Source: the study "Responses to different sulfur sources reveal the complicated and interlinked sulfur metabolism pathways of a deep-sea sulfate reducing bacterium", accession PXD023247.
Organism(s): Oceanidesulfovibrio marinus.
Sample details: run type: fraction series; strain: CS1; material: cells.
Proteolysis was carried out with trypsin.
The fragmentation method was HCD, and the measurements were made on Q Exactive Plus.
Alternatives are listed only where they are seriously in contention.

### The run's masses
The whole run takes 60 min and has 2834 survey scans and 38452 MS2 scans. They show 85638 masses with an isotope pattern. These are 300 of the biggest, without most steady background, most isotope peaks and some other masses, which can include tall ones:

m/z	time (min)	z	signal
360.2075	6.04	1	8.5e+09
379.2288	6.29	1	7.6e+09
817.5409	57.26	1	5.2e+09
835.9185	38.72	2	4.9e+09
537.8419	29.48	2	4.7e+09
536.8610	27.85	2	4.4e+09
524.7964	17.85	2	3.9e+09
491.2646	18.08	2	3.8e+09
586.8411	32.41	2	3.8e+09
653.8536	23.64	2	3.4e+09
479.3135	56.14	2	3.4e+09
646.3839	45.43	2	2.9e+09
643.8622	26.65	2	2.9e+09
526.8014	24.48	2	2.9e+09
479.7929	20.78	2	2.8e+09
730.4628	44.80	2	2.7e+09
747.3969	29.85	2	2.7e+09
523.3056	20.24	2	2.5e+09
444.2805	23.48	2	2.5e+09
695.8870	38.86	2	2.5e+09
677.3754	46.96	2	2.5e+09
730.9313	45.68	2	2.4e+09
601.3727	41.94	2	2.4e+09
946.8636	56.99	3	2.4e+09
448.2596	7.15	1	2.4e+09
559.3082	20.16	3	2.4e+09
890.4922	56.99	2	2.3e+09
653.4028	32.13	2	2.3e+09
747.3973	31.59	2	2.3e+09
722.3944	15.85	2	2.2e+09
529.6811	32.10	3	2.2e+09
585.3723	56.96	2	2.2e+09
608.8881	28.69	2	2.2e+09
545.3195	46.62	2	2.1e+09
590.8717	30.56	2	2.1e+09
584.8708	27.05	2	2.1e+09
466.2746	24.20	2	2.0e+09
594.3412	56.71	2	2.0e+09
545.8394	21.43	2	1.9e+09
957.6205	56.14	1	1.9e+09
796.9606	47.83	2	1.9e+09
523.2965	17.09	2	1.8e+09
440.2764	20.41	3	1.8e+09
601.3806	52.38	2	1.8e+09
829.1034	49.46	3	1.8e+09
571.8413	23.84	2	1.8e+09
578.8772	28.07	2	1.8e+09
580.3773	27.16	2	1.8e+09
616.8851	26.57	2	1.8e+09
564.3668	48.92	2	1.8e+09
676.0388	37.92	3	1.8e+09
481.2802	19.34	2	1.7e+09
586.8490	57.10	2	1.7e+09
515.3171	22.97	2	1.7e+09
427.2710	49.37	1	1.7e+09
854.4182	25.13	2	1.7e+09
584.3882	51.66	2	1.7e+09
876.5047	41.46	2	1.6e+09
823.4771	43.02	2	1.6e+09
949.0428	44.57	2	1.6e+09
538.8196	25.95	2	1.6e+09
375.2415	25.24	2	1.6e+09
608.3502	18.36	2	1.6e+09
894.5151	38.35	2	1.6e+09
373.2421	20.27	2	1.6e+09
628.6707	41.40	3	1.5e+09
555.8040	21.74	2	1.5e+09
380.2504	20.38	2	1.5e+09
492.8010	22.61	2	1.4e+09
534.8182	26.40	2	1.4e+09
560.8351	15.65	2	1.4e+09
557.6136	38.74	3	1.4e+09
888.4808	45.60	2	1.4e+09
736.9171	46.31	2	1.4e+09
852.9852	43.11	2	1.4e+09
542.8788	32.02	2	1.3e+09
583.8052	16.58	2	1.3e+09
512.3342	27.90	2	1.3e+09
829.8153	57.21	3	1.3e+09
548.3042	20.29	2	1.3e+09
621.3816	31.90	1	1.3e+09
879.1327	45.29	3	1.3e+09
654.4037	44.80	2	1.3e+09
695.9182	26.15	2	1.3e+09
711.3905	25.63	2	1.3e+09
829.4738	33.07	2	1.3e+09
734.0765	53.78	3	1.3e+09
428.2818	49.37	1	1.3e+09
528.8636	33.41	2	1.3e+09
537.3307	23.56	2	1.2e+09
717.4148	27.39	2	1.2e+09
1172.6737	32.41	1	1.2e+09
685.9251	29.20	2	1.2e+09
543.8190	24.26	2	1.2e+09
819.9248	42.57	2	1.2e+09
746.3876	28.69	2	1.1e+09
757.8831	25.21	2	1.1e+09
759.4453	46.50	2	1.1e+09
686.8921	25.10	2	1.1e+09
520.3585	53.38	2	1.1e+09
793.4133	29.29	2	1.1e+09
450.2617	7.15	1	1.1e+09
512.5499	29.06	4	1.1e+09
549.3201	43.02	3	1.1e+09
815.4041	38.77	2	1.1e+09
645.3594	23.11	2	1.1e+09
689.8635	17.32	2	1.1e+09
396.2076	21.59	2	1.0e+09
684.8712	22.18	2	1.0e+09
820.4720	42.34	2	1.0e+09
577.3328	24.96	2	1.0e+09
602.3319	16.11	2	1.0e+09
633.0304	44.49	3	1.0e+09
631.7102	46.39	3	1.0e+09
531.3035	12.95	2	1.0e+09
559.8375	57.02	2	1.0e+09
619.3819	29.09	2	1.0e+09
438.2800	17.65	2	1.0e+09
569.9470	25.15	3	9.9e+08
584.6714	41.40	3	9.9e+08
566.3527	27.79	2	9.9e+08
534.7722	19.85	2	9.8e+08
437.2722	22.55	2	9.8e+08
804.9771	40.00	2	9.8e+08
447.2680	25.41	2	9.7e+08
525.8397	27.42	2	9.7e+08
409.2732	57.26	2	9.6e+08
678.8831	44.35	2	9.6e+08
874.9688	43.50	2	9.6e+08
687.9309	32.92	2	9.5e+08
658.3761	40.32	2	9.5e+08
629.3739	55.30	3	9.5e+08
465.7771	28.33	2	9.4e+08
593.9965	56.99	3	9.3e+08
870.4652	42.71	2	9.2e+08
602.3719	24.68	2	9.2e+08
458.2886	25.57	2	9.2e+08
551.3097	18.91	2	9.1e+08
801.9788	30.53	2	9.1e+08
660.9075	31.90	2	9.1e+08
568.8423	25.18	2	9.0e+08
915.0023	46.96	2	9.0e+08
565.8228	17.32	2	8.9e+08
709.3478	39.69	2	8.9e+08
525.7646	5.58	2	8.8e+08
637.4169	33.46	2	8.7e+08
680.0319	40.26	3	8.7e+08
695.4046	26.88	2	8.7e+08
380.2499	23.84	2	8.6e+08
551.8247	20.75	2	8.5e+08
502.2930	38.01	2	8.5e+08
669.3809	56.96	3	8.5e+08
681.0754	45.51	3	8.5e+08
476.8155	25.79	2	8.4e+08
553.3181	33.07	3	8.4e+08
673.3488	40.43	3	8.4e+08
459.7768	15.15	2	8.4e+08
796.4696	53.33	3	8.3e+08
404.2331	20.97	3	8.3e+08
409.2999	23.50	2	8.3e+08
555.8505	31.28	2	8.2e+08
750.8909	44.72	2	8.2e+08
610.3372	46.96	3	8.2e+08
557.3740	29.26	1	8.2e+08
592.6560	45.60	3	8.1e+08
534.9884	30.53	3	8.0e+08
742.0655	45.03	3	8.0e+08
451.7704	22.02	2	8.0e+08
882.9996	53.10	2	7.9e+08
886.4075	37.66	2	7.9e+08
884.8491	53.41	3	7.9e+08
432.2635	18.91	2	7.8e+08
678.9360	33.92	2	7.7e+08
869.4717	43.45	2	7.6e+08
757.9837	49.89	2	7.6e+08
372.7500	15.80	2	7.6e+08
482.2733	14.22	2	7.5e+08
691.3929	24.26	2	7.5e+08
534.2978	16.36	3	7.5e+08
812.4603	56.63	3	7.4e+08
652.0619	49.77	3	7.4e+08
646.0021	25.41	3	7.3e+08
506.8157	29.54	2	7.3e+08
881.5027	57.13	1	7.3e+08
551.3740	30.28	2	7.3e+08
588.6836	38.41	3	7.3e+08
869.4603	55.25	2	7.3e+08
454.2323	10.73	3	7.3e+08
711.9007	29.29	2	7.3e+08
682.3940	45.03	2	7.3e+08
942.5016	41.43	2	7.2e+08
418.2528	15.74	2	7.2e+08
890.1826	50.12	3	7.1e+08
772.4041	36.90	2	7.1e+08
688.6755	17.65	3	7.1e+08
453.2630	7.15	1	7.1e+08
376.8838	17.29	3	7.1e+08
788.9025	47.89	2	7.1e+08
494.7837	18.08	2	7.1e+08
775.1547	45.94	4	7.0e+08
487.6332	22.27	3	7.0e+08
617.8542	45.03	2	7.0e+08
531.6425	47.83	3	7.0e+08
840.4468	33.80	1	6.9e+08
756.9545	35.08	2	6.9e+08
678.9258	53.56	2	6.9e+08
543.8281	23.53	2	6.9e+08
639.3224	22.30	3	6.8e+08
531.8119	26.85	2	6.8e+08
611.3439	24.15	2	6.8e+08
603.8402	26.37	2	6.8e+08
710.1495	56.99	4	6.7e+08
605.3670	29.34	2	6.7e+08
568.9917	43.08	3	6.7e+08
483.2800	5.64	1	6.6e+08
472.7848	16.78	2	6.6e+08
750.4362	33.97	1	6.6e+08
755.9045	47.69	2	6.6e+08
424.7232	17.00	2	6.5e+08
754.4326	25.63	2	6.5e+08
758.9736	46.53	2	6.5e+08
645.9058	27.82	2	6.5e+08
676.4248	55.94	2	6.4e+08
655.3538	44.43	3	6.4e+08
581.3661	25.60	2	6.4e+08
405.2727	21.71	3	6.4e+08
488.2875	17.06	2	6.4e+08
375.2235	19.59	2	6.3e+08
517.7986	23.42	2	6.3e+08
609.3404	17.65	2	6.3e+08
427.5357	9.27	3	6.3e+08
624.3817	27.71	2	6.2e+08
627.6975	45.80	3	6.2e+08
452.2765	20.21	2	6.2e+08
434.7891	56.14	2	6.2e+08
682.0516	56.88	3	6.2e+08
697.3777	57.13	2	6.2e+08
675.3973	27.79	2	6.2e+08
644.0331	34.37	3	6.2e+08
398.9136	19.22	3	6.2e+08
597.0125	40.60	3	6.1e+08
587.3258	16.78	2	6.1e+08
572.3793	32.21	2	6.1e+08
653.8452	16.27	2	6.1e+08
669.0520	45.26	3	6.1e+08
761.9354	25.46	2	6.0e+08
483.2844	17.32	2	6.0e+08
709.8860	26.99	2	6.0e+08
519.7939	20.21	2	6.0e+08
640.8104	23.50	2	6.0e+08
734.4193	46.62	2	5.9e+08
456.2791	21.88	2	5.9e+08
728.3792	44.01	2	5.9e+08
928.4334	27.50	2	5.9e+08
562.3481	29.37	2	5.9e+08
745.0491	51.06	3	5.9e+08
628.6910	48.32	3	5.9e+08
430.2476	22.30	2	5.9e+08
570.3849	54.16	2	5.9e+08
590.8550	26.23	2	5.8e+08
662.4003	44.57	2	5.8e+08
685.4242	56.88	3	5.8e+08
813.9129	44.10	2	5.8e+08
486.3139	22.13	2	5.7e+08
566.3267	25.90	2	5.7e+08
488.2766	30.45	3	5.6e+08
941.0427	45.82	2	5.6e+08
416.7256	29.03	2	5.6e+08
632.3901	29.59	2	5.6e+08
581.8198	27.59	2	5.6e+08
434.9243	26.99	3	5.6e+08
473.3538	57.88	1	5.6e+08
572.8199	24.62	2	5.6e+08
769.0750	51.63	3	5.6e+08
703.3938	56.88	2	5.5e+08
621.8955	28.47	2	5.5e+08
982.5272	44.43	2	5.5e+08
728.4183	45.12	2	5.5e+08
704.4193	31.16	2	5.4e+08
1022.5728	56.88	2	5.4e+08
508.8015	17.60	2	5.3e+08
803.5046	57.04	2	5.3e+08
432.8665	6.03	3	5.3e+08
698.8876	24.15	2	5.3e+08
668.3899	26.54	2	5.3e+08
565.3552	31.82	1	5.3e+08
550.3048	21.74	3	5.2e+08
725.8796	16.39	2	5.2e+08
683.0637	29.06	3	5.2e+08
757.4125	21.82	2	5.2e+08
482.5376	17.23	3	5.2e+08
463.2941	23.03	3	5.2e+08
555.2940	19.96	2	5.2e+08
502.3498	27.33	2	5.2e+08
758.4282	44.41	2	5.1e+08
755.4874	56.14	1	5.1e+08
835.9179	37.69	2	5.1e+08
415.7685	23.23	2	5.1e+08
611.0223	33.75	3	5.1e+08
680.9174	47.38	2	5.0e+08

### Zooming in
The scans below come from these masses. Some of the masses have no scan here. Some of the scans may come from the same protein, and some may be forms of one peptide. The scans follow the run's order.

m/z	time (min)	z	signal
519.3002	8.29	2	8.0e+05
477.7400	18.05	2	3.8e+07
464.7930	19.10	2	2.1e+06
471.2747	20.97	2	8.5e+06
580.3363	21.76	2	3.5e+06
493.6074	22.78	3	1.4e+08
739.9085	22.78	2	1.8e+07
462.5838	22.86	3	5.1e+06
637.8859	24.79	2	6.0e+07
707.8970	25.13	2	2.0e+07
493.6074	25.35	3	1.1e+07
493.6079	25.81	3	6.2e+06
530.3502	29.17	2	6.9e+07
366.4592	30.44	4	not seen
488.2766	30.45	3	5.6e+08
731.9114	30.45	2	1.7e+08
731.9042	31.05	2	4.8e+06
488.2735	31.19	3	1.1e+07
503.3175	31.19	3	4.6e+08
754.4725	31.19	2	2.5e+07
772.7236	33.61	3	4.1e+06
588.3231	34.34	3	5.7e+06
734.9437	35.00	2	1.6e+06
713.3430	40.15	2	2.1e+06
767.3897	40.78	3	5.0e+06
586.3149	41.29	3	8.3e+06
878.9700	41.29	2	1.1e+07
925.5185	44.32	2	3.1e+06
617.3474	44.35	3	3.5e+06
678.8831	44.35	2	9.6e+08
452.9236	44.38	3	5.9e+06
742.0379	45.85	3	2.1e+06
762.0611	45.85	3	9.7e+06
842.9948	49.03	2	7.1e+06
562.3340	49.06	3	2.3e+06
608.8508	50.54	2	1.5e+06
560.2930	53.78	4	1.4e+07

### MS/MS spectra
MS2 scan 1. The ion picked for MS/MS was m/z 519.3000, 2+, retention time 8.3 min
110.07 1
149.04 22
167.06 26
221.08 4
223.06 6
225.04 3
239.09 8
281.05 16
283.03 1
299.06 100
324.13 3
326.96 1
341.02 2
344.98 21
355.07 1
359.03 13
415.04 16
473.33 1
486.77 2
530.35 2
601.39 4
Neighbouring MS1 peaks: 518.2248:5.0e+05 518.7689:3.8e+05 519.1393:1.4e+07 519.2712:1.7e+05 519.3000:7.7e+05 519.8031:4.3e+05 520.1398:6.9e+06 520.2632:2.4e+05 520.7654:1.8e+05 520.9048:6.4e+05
Interpretation: EGHIAGPK[TMT6plex] (probable)
Peaks accounted for:
m/z 110.07: immonium H
m/z 324.13: b3
m/z 473.33: y2
m/z 530.35: y3
m/z 601.39: y4

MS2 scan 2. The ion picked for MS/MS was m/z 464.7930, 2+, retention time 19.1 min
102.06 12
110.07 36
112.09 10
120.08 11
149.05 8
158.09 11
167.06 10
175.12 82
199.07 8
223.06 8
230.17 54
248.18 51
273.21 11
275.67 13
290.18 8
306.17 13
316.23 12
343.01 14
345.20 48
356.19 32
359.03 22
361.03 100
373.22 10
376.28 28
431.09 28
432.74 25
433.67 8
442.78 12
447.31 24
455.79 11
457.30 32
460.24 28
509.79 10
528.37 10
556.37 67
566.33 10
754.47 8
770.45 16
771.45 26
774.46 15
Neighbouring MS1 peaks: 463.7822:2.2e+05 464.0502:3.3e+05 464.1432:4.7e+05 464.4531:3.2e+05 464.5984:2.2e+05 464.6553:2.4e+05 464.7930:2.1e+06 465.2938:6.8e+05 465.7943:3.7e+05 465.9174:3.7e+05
Interpretation: [TMT6plex]-GGLVPTR (probable)
Peaks accounted for:
m/z 112.09: immonium R-NH3
m/z 158.09: y1-NH3
m/z 175.12: y1
m/z 230.17: tag ion
m/z 356.19: y3-NH3
m/z 373.22: y3
m/z 455.79: precursor-H2O^2
m/z 457.30: b3
m/z 528.37: a4
m/z 556.37: b4
m/z 754.47: b6

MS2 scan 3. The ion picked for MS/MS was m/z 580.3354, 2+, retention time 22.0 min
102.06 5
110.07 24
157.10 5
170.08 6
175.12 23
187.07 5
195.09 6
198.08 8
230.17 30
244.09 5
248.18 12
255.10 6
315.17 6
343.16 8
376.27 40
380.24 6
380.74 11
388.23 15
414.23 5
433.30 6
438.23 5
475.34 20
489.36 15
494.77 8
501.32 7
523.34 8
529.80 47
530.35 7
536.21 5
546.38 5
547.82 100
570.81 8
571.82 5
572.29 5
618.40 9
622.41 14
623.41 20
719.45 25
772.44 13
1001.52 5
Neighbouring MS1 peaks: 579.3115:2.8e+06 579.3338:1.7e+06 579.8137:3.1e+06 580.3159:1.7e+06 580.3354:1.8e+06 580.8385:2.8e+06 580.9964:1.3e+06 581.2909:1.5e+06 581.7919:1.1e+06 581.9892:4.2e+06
Interpretation: [TMT6plex]-TGLGVDVNR (probable)
Peaks accounted for:
m/z 175.12: y1
m/z 230.17: tag ion
m/z 388.23: y3
m/z 501.32: b3
m/z 571.82: precursor-NH3^2
m/z 772.44: b6

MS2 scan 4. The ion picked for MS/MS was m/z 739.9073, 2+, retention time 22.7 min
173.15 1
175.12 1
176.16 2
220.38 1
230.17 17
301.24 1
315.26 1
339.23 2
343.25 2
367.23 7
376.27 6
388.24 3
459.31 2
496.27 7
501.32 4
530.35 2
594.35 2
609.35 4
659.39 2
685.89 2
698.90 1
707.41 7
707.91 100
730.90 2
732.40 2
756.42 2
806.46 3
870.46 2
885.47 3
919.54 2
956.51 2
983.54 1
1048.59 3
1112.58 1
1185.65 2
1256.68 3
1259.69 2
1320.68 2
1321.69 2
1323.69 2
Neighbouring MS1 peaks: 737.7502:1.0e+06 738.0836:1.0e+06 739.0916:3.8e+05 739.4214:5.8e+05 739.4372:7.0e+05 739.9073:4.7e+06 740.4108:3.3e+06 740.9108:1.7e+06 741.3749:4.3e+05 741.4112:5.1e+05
Interpretation: [TMT6plex]-HEIFEAM[Oxidation]K[TMT6plex] (confident)
Peaks accounted for:
m/z 230.17: tag ion
m/z 339.23: a1
m/z 367.23: b1
m/z 376.27: y1
m/z 459.31: y2-CH4SO
m/z 496.27: b2
m/z 530.35: y3-CH4SO
m/z 594.35: y3
m/z 609.35: b3
m/z 659.39: y4-CH4SO
m/z 707.91: precursor-CH4SO^2
m/z 730.90: precursor-H2O^2
m/z 756.42: b4
m/z 806.46: y5-CH4SO
m/z 870.46: y5
m/z 885.47: b5
m/z 919.54: y6-CH4SO
m/z 956.51: b6
m/z 983.54: y6
m/z 1048.59: y7-CH4SO
m/z 1112.58: y7

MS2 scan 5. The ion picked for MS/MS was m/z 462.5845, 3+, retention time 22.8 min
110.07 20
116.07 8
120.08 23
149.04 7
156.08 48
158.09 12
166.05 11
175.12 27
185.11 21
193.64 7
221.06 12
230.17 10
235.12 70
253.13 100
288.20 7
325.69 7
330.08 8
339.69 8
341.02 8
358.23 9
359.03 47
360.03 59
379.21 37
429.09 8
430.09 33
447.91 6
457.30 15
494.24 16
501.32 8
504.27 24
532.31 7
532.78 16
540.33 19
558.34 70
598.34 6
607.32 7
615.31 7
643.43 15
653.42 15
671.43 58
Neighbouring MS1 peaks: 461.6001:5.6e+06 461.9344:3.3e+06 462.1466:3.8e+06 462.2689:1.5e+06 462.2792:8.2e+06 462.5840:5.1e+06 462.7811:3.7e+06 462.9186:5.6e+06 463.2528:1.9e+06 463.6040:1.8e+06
Interpretation: [TMT6plex]-RYETLDGFR (confident)
Peaks accounted for:
m/z 120.08: immonium F
m/z 158.09: y1-NH3
m/z 175.12: y1
m/z 193.64: b1^2
m/z 230.17: tag ion
m/z 339.69: b3^2
m/z 379.21: y3
m/z 494.24: y4
m/z 504.27: b6^2
m/z 532.31: b2-NH3
m/z 532.78: b7^2
m/z 607.32: y5

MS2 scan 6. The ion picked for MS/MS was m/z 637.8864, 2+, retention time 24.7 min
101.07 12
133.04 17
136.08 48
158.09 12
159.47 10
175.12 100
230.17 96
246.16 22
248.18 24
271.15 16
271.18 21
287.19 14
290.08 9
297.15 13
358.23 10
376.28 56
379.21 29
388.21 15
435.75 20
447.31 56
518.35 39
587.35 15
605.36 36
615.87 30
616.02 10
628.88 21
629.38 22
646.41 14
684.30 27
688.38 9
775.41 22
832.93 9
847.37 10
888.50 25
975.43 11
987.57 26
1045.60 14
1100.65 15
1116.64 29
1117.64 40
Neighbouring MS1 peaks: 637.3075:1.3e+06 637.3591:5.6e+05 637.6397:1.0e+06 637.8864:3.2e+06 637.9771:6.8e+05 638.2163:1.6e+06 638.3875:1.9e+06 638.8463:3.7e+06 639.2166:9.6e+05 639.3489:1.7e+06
Interpretation: [TMT6plex]-GATTQSLVIR (confident)
Peaks accounted for:
m/z 101.07: immonium Q
m/z 158.09: y1-NH3
m/z 175.12: y1
m/z 230.17: tag ion
m/z 271.18: y2-NH3
m/z 287.19: b1
m/z 358.23: b2
m/z 628.88: precursor-H2O^2
m/z 629.38: precursor-H2O^2 isotope
m/z 688.38: b5
m/z 775.41: b6
m/z 888.50: b7
m/z 987.57: b8
m/z 1100.65: b9

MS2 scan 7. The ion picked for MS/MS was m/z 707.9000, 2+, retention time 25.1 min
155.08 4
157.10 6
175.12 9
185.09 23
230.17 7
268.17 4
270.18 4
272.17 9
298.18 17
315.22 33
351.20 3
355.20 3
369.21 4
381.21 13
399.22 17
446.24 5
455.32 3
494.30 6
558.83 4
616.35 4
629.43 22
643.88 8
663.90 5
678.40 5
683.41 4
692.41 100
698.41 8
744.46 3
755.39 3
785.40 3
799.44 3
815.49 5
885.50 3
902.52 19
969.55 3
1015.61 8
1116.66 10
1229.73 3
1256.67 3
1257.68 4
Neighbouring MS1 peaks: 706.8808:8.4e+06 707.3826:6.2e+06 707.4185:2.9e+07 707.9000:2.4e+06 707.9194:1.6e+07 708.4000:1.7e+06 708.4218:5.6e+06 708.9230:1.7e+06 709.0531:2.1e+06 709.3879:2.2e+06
Interpretation: [TMT6plex]-TDGLPGSVGQVR (possible)
Peaks accounted for:
m/z 175.12: y1
m/z 230.17: tag ion
m/z 446.24: b2
m/z 616.35: b4
m/z 799.44: y8
m/z 969.55: y10

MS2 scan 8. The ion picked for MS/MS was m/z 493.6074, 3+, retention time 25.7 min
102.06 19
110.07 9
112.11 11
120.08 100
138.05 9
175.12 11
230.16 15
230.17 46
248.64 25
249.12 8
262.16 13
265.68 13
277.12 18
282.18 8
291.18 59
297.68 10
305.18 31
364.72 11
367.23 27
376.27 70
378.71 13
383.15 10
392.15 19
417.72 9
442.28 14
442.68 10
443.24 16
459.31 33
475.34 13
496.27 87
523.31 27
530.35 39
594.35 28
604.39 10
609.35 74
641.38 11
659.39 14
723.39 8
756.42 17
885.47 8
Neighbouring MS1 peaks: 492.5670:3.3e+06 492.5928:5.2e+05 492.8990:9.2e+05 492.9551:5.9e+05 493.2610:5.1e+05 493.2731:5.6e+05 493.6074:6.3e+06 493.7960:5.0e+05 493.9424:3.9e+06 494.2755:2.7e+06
The same neutral mass as scan 4, in a different charge state, but 3 min later. Shared peaks include that scan's b1, b2, b3, b4, b5, y1 and y3.
Interpretation: [TMT6plex]-HEIFEAM[Oxidation]K[TMT6plex] (confident)
Peaks accounted for:
m/z 102.06: immonium E
m/z 110.07: immonium H
m/z 120.08: immonium F
m/z 230.16: y2-CH4SO^2
m/z 230.17: tag ion
m/z 248.64: b2^2
m/z 249.12: int FE-CO
m/z 262.16: y2^2
m/z 265.68: y3-CH4SO^2
m/z 277.12: int FE
m/z 297.68: y3^2
m/z 305.18: b3^2
m/z 367.23: b1
m/z 376.27: y1
m/z 378.71: b4^2
m/z 443.24: b5^2
m/z 459.31: y2-CH4SO
m/z 496.27: b2
m/z 523.31: y2
m/z 530.35: y3-CH4SO
m/z 594.35: y3
m/z 609.35: b3
m/z 659.39: y4-CH4SO
m/z 723.39: y4
m/z 756.42: b4
m/z 885.47: b5

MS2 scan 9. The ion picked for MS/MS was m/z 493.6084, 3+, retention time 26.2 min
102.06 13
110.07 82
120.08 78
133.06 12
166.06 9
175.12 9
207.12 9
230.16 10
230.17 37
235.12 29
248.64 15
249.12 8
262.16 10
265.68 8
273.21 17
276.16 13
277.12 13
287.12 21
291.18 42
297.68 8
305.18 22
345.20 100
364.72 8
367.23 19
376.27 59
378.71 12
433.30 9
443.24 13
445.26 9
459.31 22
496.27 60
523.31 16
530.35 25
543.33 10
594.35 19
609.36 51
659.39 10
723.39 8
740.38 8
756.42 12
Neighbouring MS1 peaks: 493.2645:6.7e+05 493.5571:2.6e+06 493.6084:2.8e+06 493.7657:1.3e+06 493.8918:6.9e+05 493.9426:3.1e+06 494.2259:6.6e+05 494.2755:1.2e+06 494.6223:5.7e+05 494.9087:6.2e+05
The same precursor as scan 8. The peaks in common include scan 8's b4^2, b5^2, y1, y2, y2^2, y3, y3^2 and y4.
Interpretation: [TMT6plex]-HEIFEAM[Oxidation]K[TMT6plex] (confident)
Peaks accounted for:
m/z 102.06: immonium E
m/z 110.07: immonium H
m/z 120.08: immonium F
m/z 230.16: y2-CH4SO^2
m/z 230.17: tag ion
m/z 248.64: b2^2
m/z 249.12: int FE-CO
m/z 262.16: y2^2
m/z 265.68: y3-CH4SO^2
m/z 277.12: int FE
m/z 297.68: y3^2
m/z 305.18: b3^2
m/z 367.23: b1
m/z 376.27: y1
m/z 378.71: b4^2
m/z 443.24: b5^2
m/z 459.31: y2-CH4SO
m/z 496.27: b2
m/z 523.31: y2
m/z 530.35: y3-CH4SO
m/z 594.35: y3
m/z 609.36: b3
m/z 659.39: y4-CH4SO
m/z 723.39: y4
m/z 756.42: b4

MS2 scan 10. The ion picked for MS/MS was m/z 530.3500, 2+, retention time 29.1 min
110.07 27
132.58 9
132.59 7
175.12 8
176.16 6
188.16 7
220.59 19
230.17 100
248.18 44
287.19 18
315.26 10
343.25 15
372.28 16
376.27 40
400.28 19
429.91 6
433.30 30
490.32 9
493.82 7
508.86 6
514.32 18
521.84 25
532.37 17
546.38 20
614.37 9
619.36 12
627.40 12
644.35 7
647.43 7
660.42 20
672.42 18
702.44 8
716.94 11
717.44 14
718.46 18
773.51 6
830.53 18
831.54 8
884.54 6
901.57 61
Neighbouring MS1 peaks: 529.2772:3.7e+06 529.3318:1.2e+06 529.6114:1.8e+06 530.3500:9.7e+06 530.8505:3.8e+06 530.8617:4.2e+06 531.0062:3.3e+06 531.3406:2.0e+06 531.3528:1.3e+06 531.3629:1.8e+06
Interpretation: [TMT6plex]-AVGGLGK[TMT6plex] (possible)
Peaks accounted for:
m/z 230.17: tag ion
m/z 372.28: a2
m/z 376.27: y1
m/z 400.28: b2
m/z 433.30: y2
m/z 514.32: b4
m/z 521.84: precursor-NH3^2
m/z 546.38: y3
m/z 627.40: b5
m/z 660.42: y5

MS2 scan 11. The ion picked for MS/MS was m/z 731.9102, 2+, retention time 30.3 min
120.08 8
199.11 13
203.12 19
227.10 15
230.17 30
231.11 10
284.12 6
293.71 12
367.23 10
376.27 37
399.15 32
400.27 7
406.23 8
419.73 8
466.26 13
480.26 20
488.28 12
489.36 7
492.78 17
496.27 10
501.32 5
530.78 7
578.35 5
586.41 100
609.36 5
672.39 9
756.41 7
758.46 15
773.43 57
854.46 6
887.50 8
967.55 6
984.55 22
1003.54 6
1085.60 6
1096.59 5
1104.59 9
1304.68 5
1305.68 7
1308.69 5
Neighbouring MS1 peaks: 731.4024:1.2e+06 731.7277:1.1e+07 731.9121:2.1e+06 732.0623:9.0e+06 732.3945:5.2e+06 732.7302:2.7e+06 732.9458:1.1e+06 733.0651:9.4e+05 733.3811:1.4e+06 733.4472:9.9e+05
Against scan 4, this peptide measures about 15.99 Da lighter. Recurring here: that scan's b1, b2, b3 and y1. Moved by the same mass: that scan's y3 to 578.35, y5 to 854.46, y6 to 967.55, y7 to 1096.59.
Interpretation: [TMT6plex]-HEIFEAMK[TMT6plex] (confident)
Peaks accounted for:
m/z 120.08: immonium F
m/z 230.17: tag ion
m/z 367.23: b1
m/z 376.27: y1
m/z 496.27: b2
m/z 578.35: y3
m/z 609.36: b3
m/z 854.46: y5
m/z 967.55: y6
m/z 1096.59: y7

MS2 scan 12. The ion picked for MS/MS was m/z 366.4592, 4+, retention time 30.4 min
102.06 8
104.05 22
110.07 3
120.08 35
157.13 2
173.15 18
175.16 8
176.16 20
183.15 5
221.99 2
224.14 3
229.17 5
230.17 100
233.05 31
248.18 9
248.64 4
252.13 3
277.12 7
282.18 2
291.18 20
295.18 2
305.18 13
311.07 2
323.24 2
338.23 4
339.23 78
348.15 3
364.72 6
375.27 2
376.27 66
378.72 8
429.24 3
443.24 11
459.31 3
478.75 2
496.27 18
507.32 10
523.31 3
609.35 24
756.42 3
Same neutral mass as scan 11, in a different charge state and at about the same time. Shared peaks include scan 11's b2, b3 and y1.
Interpretation: [TMT6plex]-HEIFEAMK[TMT6plex] (confident)
Peaks accounted for:
m/z 102.06: immonium E
m/z 104.05: immonium M
m/z 110.07: immonium H
m/z 120.08: immonium F
m/z 230.17: tag ion
m/z 248.64: b2^2
m/z 277.12: int FE
m/z 305.18: b3^2
m/z 339.23: a1
m/z 348.15: int FEA
m/z 376.27: y1
m/z 378.72: b4^2
m/z 443.24: b5^2
m/z 478.75: b6^2
m/z 496.27: b2
m/z 507.32: y2
m/z 609.35: b3
m/z 756.42: b4

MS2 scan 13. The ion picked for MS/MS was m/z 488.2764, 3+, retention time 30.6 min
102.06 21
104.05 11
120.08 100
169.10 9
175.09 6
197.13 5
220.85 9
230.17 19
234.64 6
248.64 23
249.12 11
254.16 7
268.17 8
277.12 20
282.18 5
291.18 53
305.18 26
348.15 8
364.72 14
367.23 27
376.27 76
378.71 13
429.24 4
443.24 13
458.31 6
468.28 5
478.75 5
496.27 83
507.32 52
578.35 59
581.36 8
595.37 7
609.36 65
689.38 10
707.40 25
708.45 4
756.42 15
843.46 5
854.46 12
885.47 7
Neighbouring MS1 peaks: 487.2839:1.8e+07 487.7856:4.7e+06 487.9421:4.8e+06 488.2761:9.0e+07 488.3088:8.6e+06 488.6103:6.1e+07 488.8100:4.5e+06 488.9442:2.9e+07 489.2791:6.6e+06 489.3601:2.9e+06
The same neutral mass as scan 12, in a different charge state and at about the same time. Recurring here: that scan's b3, b3^2, b4, b4^2, b5^2, b6^2, y1 and y2.
Interpretation: [TMT6plex]-HEIFEAMK[TMT6plex] (confident)
Peaks accounted for:
m/z 102.06: immonium E
m/z 104.05: immonium M
m/z 120.08: immonium F
m/z 230.17: tag ion
m/z 248.64: b2^2
m/z 249.12: int FE-CO
m/z 254.16: y2^2
m/z 277.12: int FE
m/z 305.18: b3^2
m/z 348.15: int FEA
m/z 367.23: b1
m/z 376.27: y1
m/z 378.71: b4^2
m/z 443.24: b5^2
m/z 468.28: a2
m/z 478.75: b6^2
m/z 496.27: b2
m/z 507.32: y2
m/z 578.35: y3
m/z 581.36: a3
m/z 609.36: b3
m/z 689.38: y4-H2O
m/z 707.40: y4
m/z 756.42: b4
m/z 854.46: y5
m/z 885.47: b5

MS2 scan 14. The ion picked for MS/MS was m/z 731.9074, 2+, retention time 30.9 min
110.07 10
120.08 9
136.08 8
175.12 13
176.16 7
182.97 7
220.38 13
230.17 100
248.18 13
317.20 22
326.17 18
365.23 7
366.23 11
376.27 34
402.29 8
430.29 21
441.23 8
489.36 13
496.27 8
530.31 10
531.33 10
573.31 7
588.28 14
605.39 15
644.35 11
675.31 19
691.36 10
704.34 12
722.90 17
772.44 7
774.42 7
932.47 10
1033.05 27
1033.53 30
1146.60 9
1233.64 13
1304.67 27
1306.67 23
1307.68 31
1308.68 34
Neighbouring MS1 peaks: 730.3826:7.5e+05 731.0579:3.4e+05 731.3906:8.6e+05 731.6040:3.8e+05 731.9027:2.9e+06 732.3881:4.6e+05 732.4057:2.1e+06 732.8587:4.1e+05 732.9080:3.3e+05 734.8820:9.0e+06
Interpretation: [TMT6plex]-HEIFEAMK[TMT6plex] (possible)
Peaks accounted for:
m/z 110.07: immonium H
m/z 120.08: immonium F
m/z 230.17: tag ion
m/z 376.27: y1
m/z 496.27: b2
m/z 722.90: precursor-H2O^2

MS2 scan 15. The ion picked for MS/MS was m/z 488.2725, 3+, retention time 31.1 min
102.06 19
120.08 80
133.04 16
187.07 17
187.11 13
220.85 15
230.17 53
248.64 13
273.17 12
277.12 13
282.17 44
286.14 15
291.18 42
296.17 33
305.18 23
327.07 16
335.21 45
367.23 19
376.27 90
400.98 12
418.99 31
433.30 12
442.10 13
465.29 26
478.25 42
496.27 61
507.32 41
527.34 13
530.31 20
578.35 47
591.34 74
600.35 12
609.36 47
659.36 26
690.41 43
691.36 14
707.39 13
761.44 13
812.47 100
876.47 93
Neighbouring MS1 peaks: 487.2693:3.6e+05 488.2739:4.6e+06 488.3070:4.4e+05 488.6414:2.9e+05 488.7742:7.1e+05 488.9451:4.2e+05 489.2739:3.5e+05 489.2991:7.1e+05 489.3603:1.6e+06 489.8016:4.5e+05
Same neutral mass as scan 11, at another charge. The peaks in common include that scan's b1, b2, b3, y1 and y3.
Interpretation: [TMT6plex]-HEIFEAMK[TMT6plex] (probable)
Peaks accounted for:
m/z 102.06: immonium E
m/z 120.08: immonium F
m/z 230.17: tag ion
m/z 248.64: b2^2
m/z 277.12: int FE
m/z 305.18: b3^2
m/z 367.23: b1
m/z 376.27: y1
m/z 496.27: b2
m/z 507.32: y2
m/z 578.35: y3
m/z 609.36: b3
m/z 707.39: y4

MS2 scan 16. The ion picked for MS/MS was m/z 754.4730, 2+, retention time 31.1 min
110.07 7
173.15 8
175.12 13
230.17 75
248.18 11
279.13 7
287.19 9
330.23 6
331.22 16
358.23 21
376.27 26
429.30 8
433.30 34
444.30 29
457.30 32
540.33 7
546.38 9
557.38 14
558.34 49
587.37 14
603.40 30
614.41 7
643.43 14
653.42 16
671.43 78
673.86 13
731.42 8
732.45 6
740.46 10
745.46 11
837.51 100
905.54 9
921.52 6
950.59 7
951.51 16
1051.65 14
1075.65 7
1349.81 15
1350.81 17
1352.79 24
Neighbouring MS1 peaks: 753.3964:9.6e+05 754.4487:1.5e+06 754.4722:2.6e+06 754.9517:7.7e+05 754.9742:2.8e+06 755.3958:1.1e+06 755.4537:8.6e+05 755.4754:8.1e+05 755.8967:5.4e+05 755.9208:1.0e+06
Interpretation: [TMT6plex]-GAVTLPHGLGK[TMT6plex] (confident)
Peaks accounted for:
m/z 110.07: immonium H
m/z 230.17: tag ion
m/z 287.19: b1
m/z 330.23: a2
m/z 358.23: b2
m/z 376.27: y1
m/z 429.30: a3
m/z 433.30: y2
m/z 457.30: b3
m/z 540.33: b4-H2O
m/z 546.38: y3
m/z 558.34: b4
m/z 603.40: y4
m/z 643.43: a5
m/z 653.42: b5-H2O
m/z 671.43: b5
m/z 740.46: y5
m/z 745.46: precursor-H2O^2
m/z 837.51: y6
m/z 905.54: b7
m/z 950.59: y7
m/z 1051.65: y8
m/z 1075.65: b9

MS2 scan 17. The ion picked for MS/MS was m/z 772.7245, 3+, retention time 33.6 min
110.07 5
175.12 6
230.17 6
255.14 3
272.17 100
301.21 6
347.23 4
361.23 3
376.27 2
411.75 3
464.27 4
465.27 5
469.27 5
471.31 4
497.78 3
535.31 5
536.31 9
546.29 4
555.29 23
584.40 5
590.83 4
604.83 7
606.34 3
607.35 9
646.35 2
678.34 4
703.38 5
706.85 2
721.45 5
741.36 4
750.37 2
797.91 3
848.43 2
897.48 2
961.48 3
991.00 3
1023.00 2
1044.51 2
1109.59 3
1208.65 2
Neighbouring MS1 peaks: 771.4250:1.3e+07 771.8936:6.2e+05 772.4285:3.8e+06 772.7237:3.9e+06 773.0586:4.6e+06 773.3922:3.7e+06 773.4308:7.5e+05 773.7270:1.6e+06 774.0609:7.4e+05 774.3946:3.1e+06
Interpretation: [TMT6plex]-IQLHTDGDVM[Oxidation]GSLM[Oxidation]AVDPR (confident)
Peaks accounted for:
m/z 110.07: immonium H
m/z 175.12: y1
m/z 230.17: tag ion
m/z 255.14: y2-NH3
m/z 272.17: y2
m/z 361.23: b4^2
m/z 411.75: b5^2
m/z 469.27: b6^2
m/z 471.31: b2
m/z 497.78: b7^2
m/z 546.29: b8-H2O^2
m/z 555.29: b8^2
m/z 584.40: b3
m/z 604.83: b9^2
m/z 678.34: b10^2
m/z 706.85: b11^2
m/z 721.45: b4
m/z 741.36: b12-H2O^2
m/z 750.37: b12^2
m/z 797.91: b13-H2O^2
m/z 897.48: y9-CH4SO
m/z 961.48: y9
m/z 1023.00: b17^2
m/z 1044.51: y10-CH4SO
m/z 1109.59: b8
m/z 1208.65: b9

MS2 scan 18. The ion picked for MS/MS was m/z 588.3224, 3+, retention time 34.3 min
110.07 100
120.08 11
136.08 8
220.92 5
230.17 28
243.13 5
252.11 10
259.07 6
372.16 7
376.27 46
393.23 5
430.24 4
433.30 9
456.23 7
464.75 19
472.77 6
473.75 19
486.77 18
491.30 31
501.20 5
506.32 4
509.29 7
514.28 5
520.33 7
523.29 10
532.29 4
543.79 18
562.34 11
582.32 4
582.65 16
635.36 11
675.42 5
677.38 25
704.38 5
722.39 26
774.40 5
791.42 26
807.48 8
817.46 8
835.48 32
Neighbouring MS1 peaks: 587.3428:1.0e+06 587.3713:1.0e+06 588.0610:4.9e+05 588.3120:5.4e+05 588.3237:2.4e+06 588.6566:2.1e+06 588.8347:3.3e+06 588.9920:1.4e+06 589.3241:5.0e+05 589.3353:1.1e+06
Interpretation: [TMT6plex]-YIESLHNWDK[TMT6plex] (confident)
Peaks accounted for:
m/z 110.07: immonium H
m/z 136.08: immonium Y
m/z 230.17: tag ion
m/z 243.13: int IE
m/z 252.11: int HN
m/z 376.27: y1
m/z 393.23: b1
m/z 456.23: y5-NH3^2
m/z 464.75: y5^2
m/z 486.77: b6^2
m/z 491.30: y2
m/z 506.32: b2
m/z 543.79: b7^2
m/z 582.32: precursor-H2O^3
m/z 582.65: precursor-NH3^3
m/z 635.36: b3
m/z 677.38: y3
m/z 704.38: b4-H2O
m/z 722.39: b4
m/z 774.40: y4-NH3
m/z 791.42: y4
m/z 807.48: a5
m/z 817.46: b5-H2O
m/z 835.48: b5

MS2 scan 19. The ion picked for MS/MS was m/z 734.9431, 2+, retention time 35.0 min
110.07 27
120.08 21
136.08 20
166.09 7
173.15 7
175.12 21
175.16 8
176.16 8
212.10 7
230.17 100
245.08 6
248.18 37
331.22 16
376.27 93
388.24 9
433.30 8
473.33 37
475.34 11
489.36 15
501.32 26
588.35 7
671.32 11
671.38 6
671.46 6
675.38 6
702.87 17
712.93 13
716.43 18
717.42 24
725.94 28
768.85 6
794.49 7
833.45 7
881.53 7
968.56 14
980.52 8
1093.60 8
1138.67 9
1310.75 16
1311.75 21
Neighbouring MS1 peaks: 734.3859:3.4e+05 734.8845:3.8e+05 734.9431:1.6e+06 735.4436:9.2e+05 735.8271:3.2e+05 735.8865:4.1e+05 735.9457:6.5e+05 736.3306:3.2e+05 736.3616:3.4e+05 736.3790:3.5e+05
Interpretation: [TMT6plex]-TGISSGTFIK[TMT6plex] (confident)
Peaks accounted for:
m/z 120.08: immonium F
m/z 230.17: tag ion
m/z 331.22: b1
m/z 376.27: y1
m/z 388.24: b2
m/z 473.33: a3
m/z 489.36: y2
m/z 501.32: b3
m/z 588.35: b4
m/z 675.38: b5
m/z 725.94: precursor-H2O^2
m/z 794.49: y5
m/z 833.45: b7
m/z 881.53: y6
m/z 968.56: y7
m/z 980.52: b8
m/z 1093.60: b9
m/z 1138.67: y9

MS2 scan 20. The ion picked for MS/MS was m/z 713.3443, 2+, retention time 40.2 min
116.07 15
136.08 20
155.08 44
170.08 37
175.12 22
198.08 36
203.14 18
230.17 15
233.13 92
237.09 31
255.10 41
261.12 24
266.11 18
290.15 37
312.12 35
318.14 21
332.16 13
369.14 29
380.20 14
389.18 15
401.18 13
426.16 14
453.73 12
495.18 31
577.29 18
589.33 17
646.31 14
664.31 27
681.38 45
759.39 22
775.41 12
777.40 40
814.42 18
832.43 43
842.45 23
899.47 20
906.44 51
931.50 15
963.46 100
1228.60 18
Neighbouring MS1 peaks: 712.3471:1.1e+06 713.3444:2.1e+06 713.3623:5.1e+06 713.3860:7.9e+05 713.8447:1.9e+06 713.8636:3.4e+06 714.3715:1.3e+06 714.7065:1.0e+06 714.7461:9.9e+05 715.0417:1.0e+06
Interpretation: unidentified

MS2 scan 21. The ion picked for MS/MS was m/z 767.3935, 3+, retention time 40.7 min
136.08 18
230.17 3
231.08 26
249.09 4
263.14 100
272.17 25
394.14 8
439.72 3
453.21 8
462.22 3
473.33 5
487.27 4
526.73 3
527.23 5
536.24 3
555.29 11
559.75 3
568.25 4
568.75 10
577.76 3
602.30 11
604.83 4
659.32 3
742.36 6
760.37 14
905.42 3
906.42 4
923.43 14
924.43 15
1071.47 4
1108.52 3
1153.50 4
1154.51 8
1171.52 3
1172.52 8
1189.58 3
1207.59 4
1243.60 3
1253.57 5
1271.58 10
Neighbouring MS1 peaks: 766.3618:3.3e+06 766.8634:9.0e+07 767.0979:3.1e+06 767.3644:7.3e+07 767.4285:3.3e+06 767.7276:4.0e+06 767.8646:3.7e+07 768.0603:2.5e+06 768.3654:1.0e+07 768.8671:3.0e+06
Interpretation: [TMT6plex]-IQLHTDGDVM[Oxidation]GSLMAVDPR (unlikely) / [TMT6plex]-IQLHTDGDVMGSLM[Oxidation]AVDPR (unlikely)
These differ only in where the modification sits.
Peaks accounted for (first sequence):
m/z 230.17: tag ion
m/z 272.17: y2
m/z 555.29: b8^2
m/z 604.83: b9^2
m/z 906.42: y17-H2O^2

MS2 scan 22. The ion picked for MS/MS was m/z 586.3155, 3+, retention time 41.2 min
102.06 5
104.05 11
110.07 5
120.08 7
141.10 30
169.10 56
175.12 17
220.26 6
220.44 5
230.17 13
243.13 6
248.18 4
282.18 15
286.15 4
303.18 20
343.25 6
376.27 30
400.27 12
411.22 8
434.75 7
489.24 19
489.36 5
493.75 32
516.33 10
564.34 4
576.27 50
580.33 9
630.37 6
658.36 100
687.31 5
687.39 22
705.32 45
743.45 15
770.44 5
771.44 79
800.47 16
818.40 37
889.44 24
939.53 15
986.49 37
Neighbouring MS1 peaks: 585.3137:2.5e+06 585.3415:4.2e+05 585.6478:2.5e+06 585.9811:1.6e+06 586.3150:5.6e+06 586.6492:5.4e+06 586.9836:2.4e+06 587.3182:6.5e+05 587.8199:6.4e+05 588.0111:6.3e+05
Interpretation: [TMT6plex]-LEDALPALESGEQR (confident)
Peaks accounted for:
m/z 102.06: immonium E
m/z 141.10: int PA-CO
m/z 169.10: int PA
m/z 175.12: y1
m/z 230.17: tag ion
m/z 243.13: int LE
m/z 282.18: int ALP
m/z 286.15: y2-NH3
m/z 303.18: y2
m/z 343.25: b1
m/z 411.22: int PALE
m/z 489.24: y4
m/z 493.75: y9^2
m/z 576.27: y5
m/z 630.37: a4
m/z 658.36: b4
m/z 687.31: y6-H2O
m/z 705.32: y6
m/z 743.45: a5
m/z 771.44: b5
m/z 818.40: y7
m/z 889.44: y8
m/z 939.53: b7
m/z 986.49: y9

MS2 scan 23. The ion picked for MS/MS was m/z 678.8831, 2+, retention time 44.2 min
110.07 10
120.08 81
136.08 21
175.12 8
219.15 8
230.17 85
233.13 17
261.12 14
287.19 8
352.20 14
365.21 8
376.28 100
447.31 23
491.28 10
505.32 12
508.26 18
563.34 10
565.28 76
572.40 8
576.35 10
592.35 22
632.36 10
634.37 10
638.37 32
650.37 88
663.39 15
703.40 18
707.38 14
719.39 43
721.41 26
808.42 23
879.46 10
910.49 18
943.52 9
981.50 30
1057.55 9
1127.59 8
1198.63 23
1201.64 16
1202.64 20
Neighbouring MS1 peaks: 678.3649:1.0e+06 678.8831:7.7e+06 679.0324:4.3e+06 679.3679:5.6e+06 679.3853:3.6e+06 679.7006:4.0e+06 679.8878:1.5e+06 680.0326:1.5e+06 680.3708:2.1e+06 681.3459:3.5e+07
Interpretation: [TMT6plex]-GGFLDFDK[TMT6plex] (confident)
Peaks accounted for:
m/z 120.08: immonium F
m/z 230.17: tag ion
m/z 287.19: b1
m/z 376.28: y1
m/z 491.28: b3
m/z 638.37: y3
m/z 719.39: b5

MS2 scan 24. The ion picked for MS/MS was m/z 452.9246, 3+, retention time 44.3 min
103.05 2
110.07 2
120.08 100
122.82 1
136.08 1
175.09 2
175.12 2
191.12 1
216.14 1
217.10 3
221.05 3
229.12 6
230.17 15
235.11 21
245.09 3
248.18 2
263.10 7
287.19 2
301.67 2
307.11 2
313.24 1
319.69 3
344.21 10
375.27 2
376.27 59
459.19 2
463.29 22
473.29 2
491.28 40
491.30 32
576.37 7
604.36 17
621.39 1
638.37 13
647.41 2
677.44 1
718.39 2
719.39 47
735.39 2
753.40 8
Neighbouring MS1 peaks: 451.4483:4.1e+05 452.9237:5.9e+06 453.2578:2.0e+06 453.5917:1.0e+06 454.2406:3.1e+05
The same neutral mass as scan 23, in a different charge state and at about the same time. Shared peaks include that scan's b1, b3, b5, y1 and y3.
Interpretation: [TMT6plex]-GGFLDFDK[TMT6plex] (confident)
Peaks accounted for:
m/z 120.08: immonium F
m/z 229.12: int LD
m/z 230.17: tag ion
m/z 235.11: int DF-CO
m/z 263.10: int DF
m/z 287.19: b1
m/z 319.69: y3^2
m/z 344.21: b2
m/z 376.27: y1
m/z 463.29: a3
m/z 473.29: y2-H2O
m/z 491.28: b3
m/z 491.30: y2
m/z 576.37: a4
m/z 604.36: b4
m/z 638.37: y3
m/z 719.39: b5
m/z 735.39: y4-H2O
m/z 753.40: y4

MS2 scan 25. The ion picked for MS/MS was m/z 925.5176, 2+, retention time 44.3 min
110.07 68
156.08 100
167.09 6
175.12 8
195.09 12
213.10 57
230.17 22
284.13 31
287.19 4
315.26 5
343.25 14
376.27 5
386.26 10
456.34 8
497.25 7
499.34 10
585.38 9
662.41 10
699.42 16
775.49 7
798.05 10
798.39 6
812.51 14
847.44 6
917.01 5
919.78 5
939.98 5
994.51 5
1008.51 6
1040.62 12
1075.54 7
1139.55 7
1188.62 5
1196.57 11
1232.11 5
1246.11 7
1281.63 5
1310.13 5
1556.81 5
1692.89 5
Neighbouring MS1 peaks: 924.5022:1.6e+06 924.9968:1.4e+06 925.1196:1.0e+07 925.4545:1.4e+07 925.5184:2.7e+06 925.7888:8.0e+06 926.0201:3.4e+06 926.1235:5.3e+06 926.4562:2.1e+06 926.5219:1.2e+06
Interpretation: [TMT6plex]-GVLYISGEESLGQLR (probable)
Peaks accounted for:
m/z 175.12: y1
m/z 230.17: tag ion
m/z 287.19: b1
m/z 386.26: b2
m/z 499.34: b3
m/z 662.41: b4
m/z 775.49: b5
m/z 1075.54: y10
m/z 1188.62: y11

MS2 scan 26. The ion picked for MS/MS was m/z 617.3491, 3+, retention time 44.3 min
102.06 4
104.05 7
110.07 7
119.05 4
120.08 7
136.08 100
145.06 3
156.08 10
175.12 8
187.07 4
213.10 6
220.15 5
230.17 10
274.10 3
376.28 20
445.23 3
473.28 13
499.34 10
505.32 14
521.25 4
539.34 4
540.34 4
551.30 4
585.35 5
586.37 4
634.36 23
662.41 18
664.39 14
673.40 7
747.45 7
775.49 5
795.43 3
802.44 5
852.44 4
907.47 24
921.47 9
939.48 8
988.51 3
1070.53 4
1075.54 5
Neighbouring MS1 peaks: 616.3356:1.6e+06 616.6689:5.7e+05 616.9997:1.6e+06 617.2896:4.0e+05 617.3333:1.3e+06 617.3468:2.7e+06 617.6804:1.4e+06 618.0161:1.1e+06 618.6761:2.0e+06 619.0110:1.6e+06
The same neutral mass as scan 25, in a different charge state and at about the same time. Shared peaks include scan 25's b3, b4, b5, y1 and y10.
Interpretation: [TMT6plex]-GVLYISGEESLGQLR (confident)
Peaks accounted for:
m/z 102.06: immonium E
m/z 136.08: immonium Y
m/z 145.06: int SG
m/z 175.12: y1
m/z 187.07: int GE
m/z 230.17: tag ion
m/z 274.10: int SGE
m/z 473.28: y4
m/z 499.34: b3
m/z 586.37: y5
m/z 662.41: b4
m/z 673.40: y6
m/z 775.49: b5
m/z 802.44: y7
m/z 988.51: y9
m/z 1075.54: y10
Probably co-isolated: [TMT6plex]-YASLMGSYIEEK[TMT6plex], charge 3, m/z 617.00; its peaks: y1 376.28, y2 505.32, b3 551.30, y3 634.36, b4 664.39, y4 747.45, b5 795.43, b6 852.44, b7 939.48

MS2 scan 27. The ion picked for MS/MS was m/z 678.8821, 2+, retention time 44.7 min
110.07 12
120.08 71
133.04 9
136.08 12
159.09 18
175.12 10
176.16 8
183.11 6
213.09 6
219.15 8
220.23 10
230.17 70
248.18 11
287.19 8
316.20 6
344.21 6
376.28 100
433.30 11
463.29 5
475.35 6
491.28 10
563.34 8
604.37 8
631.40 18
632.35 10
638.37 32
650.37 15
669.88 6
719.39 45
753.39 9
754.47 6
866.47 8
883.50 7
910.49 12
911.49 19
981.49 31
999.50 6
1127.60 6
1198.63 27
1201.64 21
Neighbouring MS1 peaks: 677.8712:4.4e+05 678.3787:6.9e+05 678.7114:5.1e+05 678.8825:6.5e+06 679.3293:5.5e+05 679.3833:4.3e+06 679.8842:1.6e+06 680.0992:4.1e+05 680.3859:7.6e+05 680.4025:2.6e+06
The same precursor as scan 23. The peaks in common include that scan's b1, b5, y1 and y3.
Interpretation: [TMT6plex]-GGFLDFDK[TMT6plex] (confident)
Peaks accounted for:
m/z 120.08: immonium F
m/z 230.17: tag ion
m/z 287.19: b1
m/z 344.21: b2
m/z 376.28: y1
m/z 463.29: a3
m/z 604.37: b4
m/z 638.37: y3
m/z 669.88: precursor-H2O^2
m/z 719.39: b5
m/z 753.39: y4
m/z 981.49: b7

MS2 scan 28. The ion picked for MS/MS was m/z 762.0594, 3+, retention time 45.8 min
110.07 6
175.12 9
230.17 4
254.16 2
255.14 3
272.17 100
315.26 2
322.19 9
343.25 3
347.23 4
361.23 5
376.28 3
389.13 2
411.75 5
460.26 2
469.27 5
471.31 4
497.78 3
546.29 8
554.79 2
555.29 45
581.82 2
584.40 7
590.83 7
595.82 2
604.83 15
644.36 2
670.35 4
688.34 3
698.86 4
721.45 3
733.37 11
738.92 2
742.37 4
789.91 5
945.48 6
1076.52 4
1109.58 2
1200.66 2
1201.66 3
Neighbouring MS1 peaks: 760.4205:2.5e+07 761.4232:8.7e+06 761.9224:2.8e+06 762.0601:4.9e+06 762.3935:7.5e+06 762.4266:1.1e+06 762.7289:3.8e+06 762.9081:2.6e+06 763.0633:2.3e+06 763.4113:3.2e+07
Against scan 17, the neutral mass is about 32.00 Da lighter. Shared peaks include that scan's b5^2, b6^2, b7^2, b8, b8^2, b9^2, y1 and y2.
Interpretation: [TMT6plex]-IQLHTDGDVMGSLMAVDPR (confident)
Peaks accounted for:
m/z 110.07: immonium H
m/z 175.12: y1
m/z 230.17: tag ion
m/z 254.16: y2-H2O
m/z 255.14: y2-NH3
m/z 272.17: y2
m/z 315.26: a1
m/z 343.25: b1
m/z 361.23: b4^2
m/z 389.13: int TDGD
m/z 411.75: b5^2
m/z 460.26: b6-H2O^2
m/z 469.27: b6^2
m/z 471.31: b2
m/z 497.78: b7^2
m/z 546.29: b8-H2O^2
m/z 555.29: b8^2
m/z 584.40: b3
m/z 595.82: b9-H2O^2
m/z 604.83: b9^2
m/z 670.35: b10^2
m/z 688.34: y6
m/z 698.86: b11^2
m/z 721.45: b4
m/z 733.37: b12-H2O^2
m/z 742.37: b12^2
m/z 789.91: b13-H2O^2
m/z 945.48: y9
m/z 1076.52: y10
m/z 1109.58: b8

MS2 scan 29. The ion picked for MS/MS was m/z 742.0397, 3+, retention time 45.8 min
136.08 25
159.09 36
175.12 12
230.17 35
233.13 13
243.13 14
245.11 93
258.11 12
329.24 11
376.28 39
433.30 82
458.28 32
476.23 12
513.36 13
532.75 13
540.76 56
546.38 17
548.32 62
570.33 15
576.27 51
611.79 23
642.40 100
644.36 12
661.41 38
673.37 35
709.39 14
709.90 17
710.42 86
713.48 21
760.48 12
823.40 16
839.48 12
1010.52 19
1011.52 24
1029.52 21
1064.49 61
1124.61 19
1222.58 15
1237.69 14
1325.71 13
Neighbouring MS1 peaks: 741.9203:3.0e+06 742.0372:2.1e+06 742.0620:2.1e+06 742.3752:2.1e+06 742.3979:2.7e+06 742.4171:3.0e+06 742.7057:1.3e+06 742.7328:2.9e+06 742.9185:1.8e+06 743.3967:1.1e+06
Interpretation: [TMT6plex]-QVSEWTSIPYEELEER (possible)
Peaks accounted for:
m/z 136.08: immonium Y
m/z 159.09: immonium W
m/z 175.12: y1
m/z 230.17: tag ion
m/z 532.75: y8^2
m/z 673.37: b4
m/z 1029.52: b7-H2O
m/z 1064.49: y8

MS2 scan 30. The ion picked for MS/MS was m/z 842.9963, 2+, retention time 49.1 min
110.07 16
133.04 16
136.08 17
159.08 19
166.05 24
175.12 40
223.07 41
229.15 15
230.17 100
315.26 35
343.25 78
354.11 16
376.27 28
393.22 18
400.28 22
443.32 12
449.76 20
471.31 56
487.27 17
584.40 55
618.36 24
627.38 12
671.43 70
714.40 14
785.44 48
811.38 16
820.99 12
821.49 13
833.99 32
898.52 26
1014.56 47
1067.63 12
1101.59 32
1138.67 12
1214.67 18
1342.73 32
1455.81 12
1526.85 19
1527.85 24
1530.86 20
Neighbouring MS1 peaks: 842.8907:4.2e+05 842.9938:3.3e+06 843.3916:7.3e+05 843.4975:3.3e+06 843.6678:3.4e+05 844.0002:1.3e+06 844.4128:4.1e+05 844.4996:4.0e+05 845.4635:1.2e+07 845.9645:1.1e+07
Interpretation: [TMT6plex]-LGALSPGLEALATSR (confident)
Peaks accounted for:
m/z 175.12: y1
m/z 230.17: tag ion
m/z 315.26: a1
m/z 343.25: b1
m/z 400.28: b2
m/z 443.32: a3
m/z 471.31: b3
m/z 584.40: b4
m/z 618.36: y6
m/z 671.43: b5
m/z 833.99: precursor-H2O^2
m/z 1014.56: y10
m/z 1067.63: b9
m/z 1101.59: y11
m/z 1138.67: b10
m/z 1214.67: y12
m/z 1342.73: y14

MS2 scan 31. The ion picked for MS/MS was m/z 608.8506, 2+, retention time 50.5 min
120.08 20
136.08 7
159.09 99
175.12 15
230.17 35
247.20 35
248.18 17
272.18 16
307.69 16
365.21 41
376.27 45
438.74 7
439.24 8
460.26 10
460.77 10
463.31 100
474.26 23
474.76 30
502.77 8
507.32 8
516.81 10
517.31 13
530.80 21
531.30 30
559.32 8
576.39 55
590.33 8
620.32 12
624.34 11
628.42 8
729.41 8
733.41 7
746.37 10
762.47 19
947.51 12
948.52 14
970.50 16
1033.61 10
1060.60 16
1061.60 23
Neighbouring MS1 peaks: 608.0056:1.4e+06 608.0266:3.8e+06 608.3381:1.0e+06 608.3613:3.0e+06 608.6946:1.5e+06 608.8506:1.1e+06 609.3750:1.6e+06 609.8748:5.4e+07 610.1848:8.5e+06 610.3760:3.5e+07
Interpretation: no confident match
Some peaks fit a peptide that may have been co-isolated: [TMT6plex]-RIDDFALWISK[TMT6plex], charge 3, m/z 608.03; its peaks: y1 376.27, y2 463.31, y3 576.39, b4 729.41, y4 762.47, b6 947.51, b7 1060.60

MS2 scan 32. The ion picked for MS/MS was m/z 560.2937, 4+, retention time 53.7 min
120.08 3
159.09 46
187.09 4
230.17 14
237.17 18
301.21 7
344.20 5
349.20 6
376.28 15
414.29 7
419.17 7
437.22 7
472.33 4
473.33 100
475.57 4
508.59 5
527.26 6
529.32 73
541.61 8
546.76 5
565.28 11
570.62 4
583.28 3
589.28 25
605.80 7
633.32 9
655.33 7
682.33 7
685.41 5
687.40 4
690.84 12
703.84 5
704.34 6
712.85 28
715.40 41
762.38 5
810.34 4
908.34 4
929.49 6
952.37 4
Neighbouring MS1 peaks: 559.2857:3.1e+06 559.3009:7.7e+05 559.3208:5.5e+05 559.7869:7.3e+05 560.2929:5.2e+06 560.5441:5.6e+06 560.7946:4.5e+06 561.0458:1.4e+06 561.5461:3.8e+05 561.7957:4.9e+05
Interpretation: no confident match

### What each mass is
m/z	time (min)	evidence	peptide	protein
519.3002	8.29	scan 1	EGHIAGPK[TMT6plex]	radA
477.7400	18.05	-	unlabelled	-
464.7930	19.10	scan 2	[TMT6plex]-GGLVPTR	mrdA
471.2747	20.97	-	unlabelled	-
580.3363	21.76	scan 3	[TMT6plex]-TGLGVDVNR	radA
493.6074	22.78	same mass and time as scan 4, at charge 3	[TMT6plex]-HEIFEAM[Oxidation]K[TMT6plex]	rplA
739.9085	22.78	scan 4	[TMT6plex]-HEIFEAM[Oxidation]K[TMT6plex]	rplA
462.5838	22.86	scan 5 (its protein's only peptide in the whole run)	[TMT6plex]-RYETLDGFR	Outer membrane lipoprotein carrier protein LolA (A0ABX6NCY0) (rests on one peptide)
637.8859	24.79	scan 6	[TMT6plex]-GATTQSLVIR	glpX
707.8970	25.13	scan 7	[TMT6plex]-TDGLPGSVGQVR (uncertain)	radA, if the peptide is right
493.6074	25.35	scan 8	[TMT6plex]-HEIFEAM[Oxidation]K[TMT6plex]	rplA
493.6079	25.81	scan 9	[TMT6plex]-HEIFEAM[Oxidation]K[TMT6plex]	rplA
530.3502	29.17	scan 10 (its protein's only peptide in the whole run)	[TMT6plex]-AVGGLGK[TMT6plex] (uncertain)	DCD of Homo sapiens, a contaminant, if the peptide is right (rests on one peptide)
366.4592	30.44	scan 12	[TMT6plex]-HEIFEAMK[TMT6plex]	rplA
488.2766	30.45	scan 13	[TMT6plex]-HEIFEAMK[TMT6plex]	rplA
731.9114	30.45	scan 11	[TMT6plex]-HEIFEAMK[TMT6plex]	rplA
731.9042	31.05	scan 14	[TMT6plex]-HEIFEAMK[TMT6plex] (uncertain)	rplA, if the peptide is right
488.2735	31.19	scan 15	[TMT6plex]-HEIFEAMK[TMT6plex]	rplA
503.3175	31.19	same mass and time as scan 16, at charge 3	[TMT6plex]-GAVTLPHGLGK[TMT6plex]	rplA
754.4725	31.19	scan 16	[TMT6plex]-GAVTLPHGLGK[TMT6plex]	rplA
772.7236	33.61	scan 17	[TMT6plex]-IQLHTDGDVM[Oxidation]GSLM[Oxidation]AVDPR	glpX
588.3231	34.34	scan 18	[TMT6plex]-YIESLHNWDK[TMT6plex]	glpX
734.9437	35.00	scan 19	[TMT6plex]-TGISSGTFIK[TMT6plex]	glpX
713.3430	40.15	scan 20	unlabelled	-
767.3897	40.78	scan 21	[TMT6plex]-IQLHTDGDVM[Oxidation]GSLMAVDPR (only a guess)	glpX, if the peptide is right
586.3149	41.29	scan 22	[TMT6plex]-LEDALPALESGEQR	radA
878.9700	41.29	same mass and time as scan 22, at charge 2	[TMT6plex]-LEDALPALESGEQR	radA
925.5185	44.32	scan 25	[TMT6plex]-GVLYISGEESLGQLR	radA
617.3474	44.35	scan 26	[TMT6plex]-GVLYISGEESLGQLR	radA
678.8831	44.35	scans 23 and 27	[TMT6plex]-GGFLDFDK[TMT6plex]	rplA
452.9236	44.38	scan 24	[TMT6plex]-GGFLDFDK[TMT6plex]	rplA
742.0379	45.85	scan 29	[TMT6plex]-QVSEWTSIPYEELEER (uncertain)	mrdA, if the peptide is right
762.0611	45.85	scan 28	[TMT6plex]-IQLHTDGDVMGSLMAVDPR	glpX
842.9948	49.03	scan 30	[TMT6plex]-LGALSPGLEALATSR	radA
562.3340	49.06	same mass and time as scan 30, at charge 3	[TMT6plex]-LGALSPGLEALATSR	radA
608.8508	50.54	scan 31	unlabelled	-
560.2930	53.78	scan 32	unlabelled	-

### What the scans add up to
- Scans 1, 3, 22, 25, 26 and 30: 5 peptides of DNA repair protein RadA (radA, A0A6P1ZJL0). These scans cover residues 127-141, 147-175, 227-234 and 332-340 of its 458 residues. Scan 7 may belong here too.
- Scans 4, 8, 9, 11, 12, 13, 15, 16, 23, 24 and 27: 3 peptides of Large ribosomal subunit protein uL1 (rplA, A0A6P1ZIH1). These scans cover residues 20-27, 60-70 and 105-112 of its 234 residues. Scan 14 may belong here too.
- Scans 6, 17, 18, 19 and 28: 4 peptides of Fructose-1,6-bisphosphatase (glpX, A0A6P1ZMW9). These scans cover residues 185-203, 274-283, 291-300 and 308-317 of its 327 residues. Scan 21 may belong here too.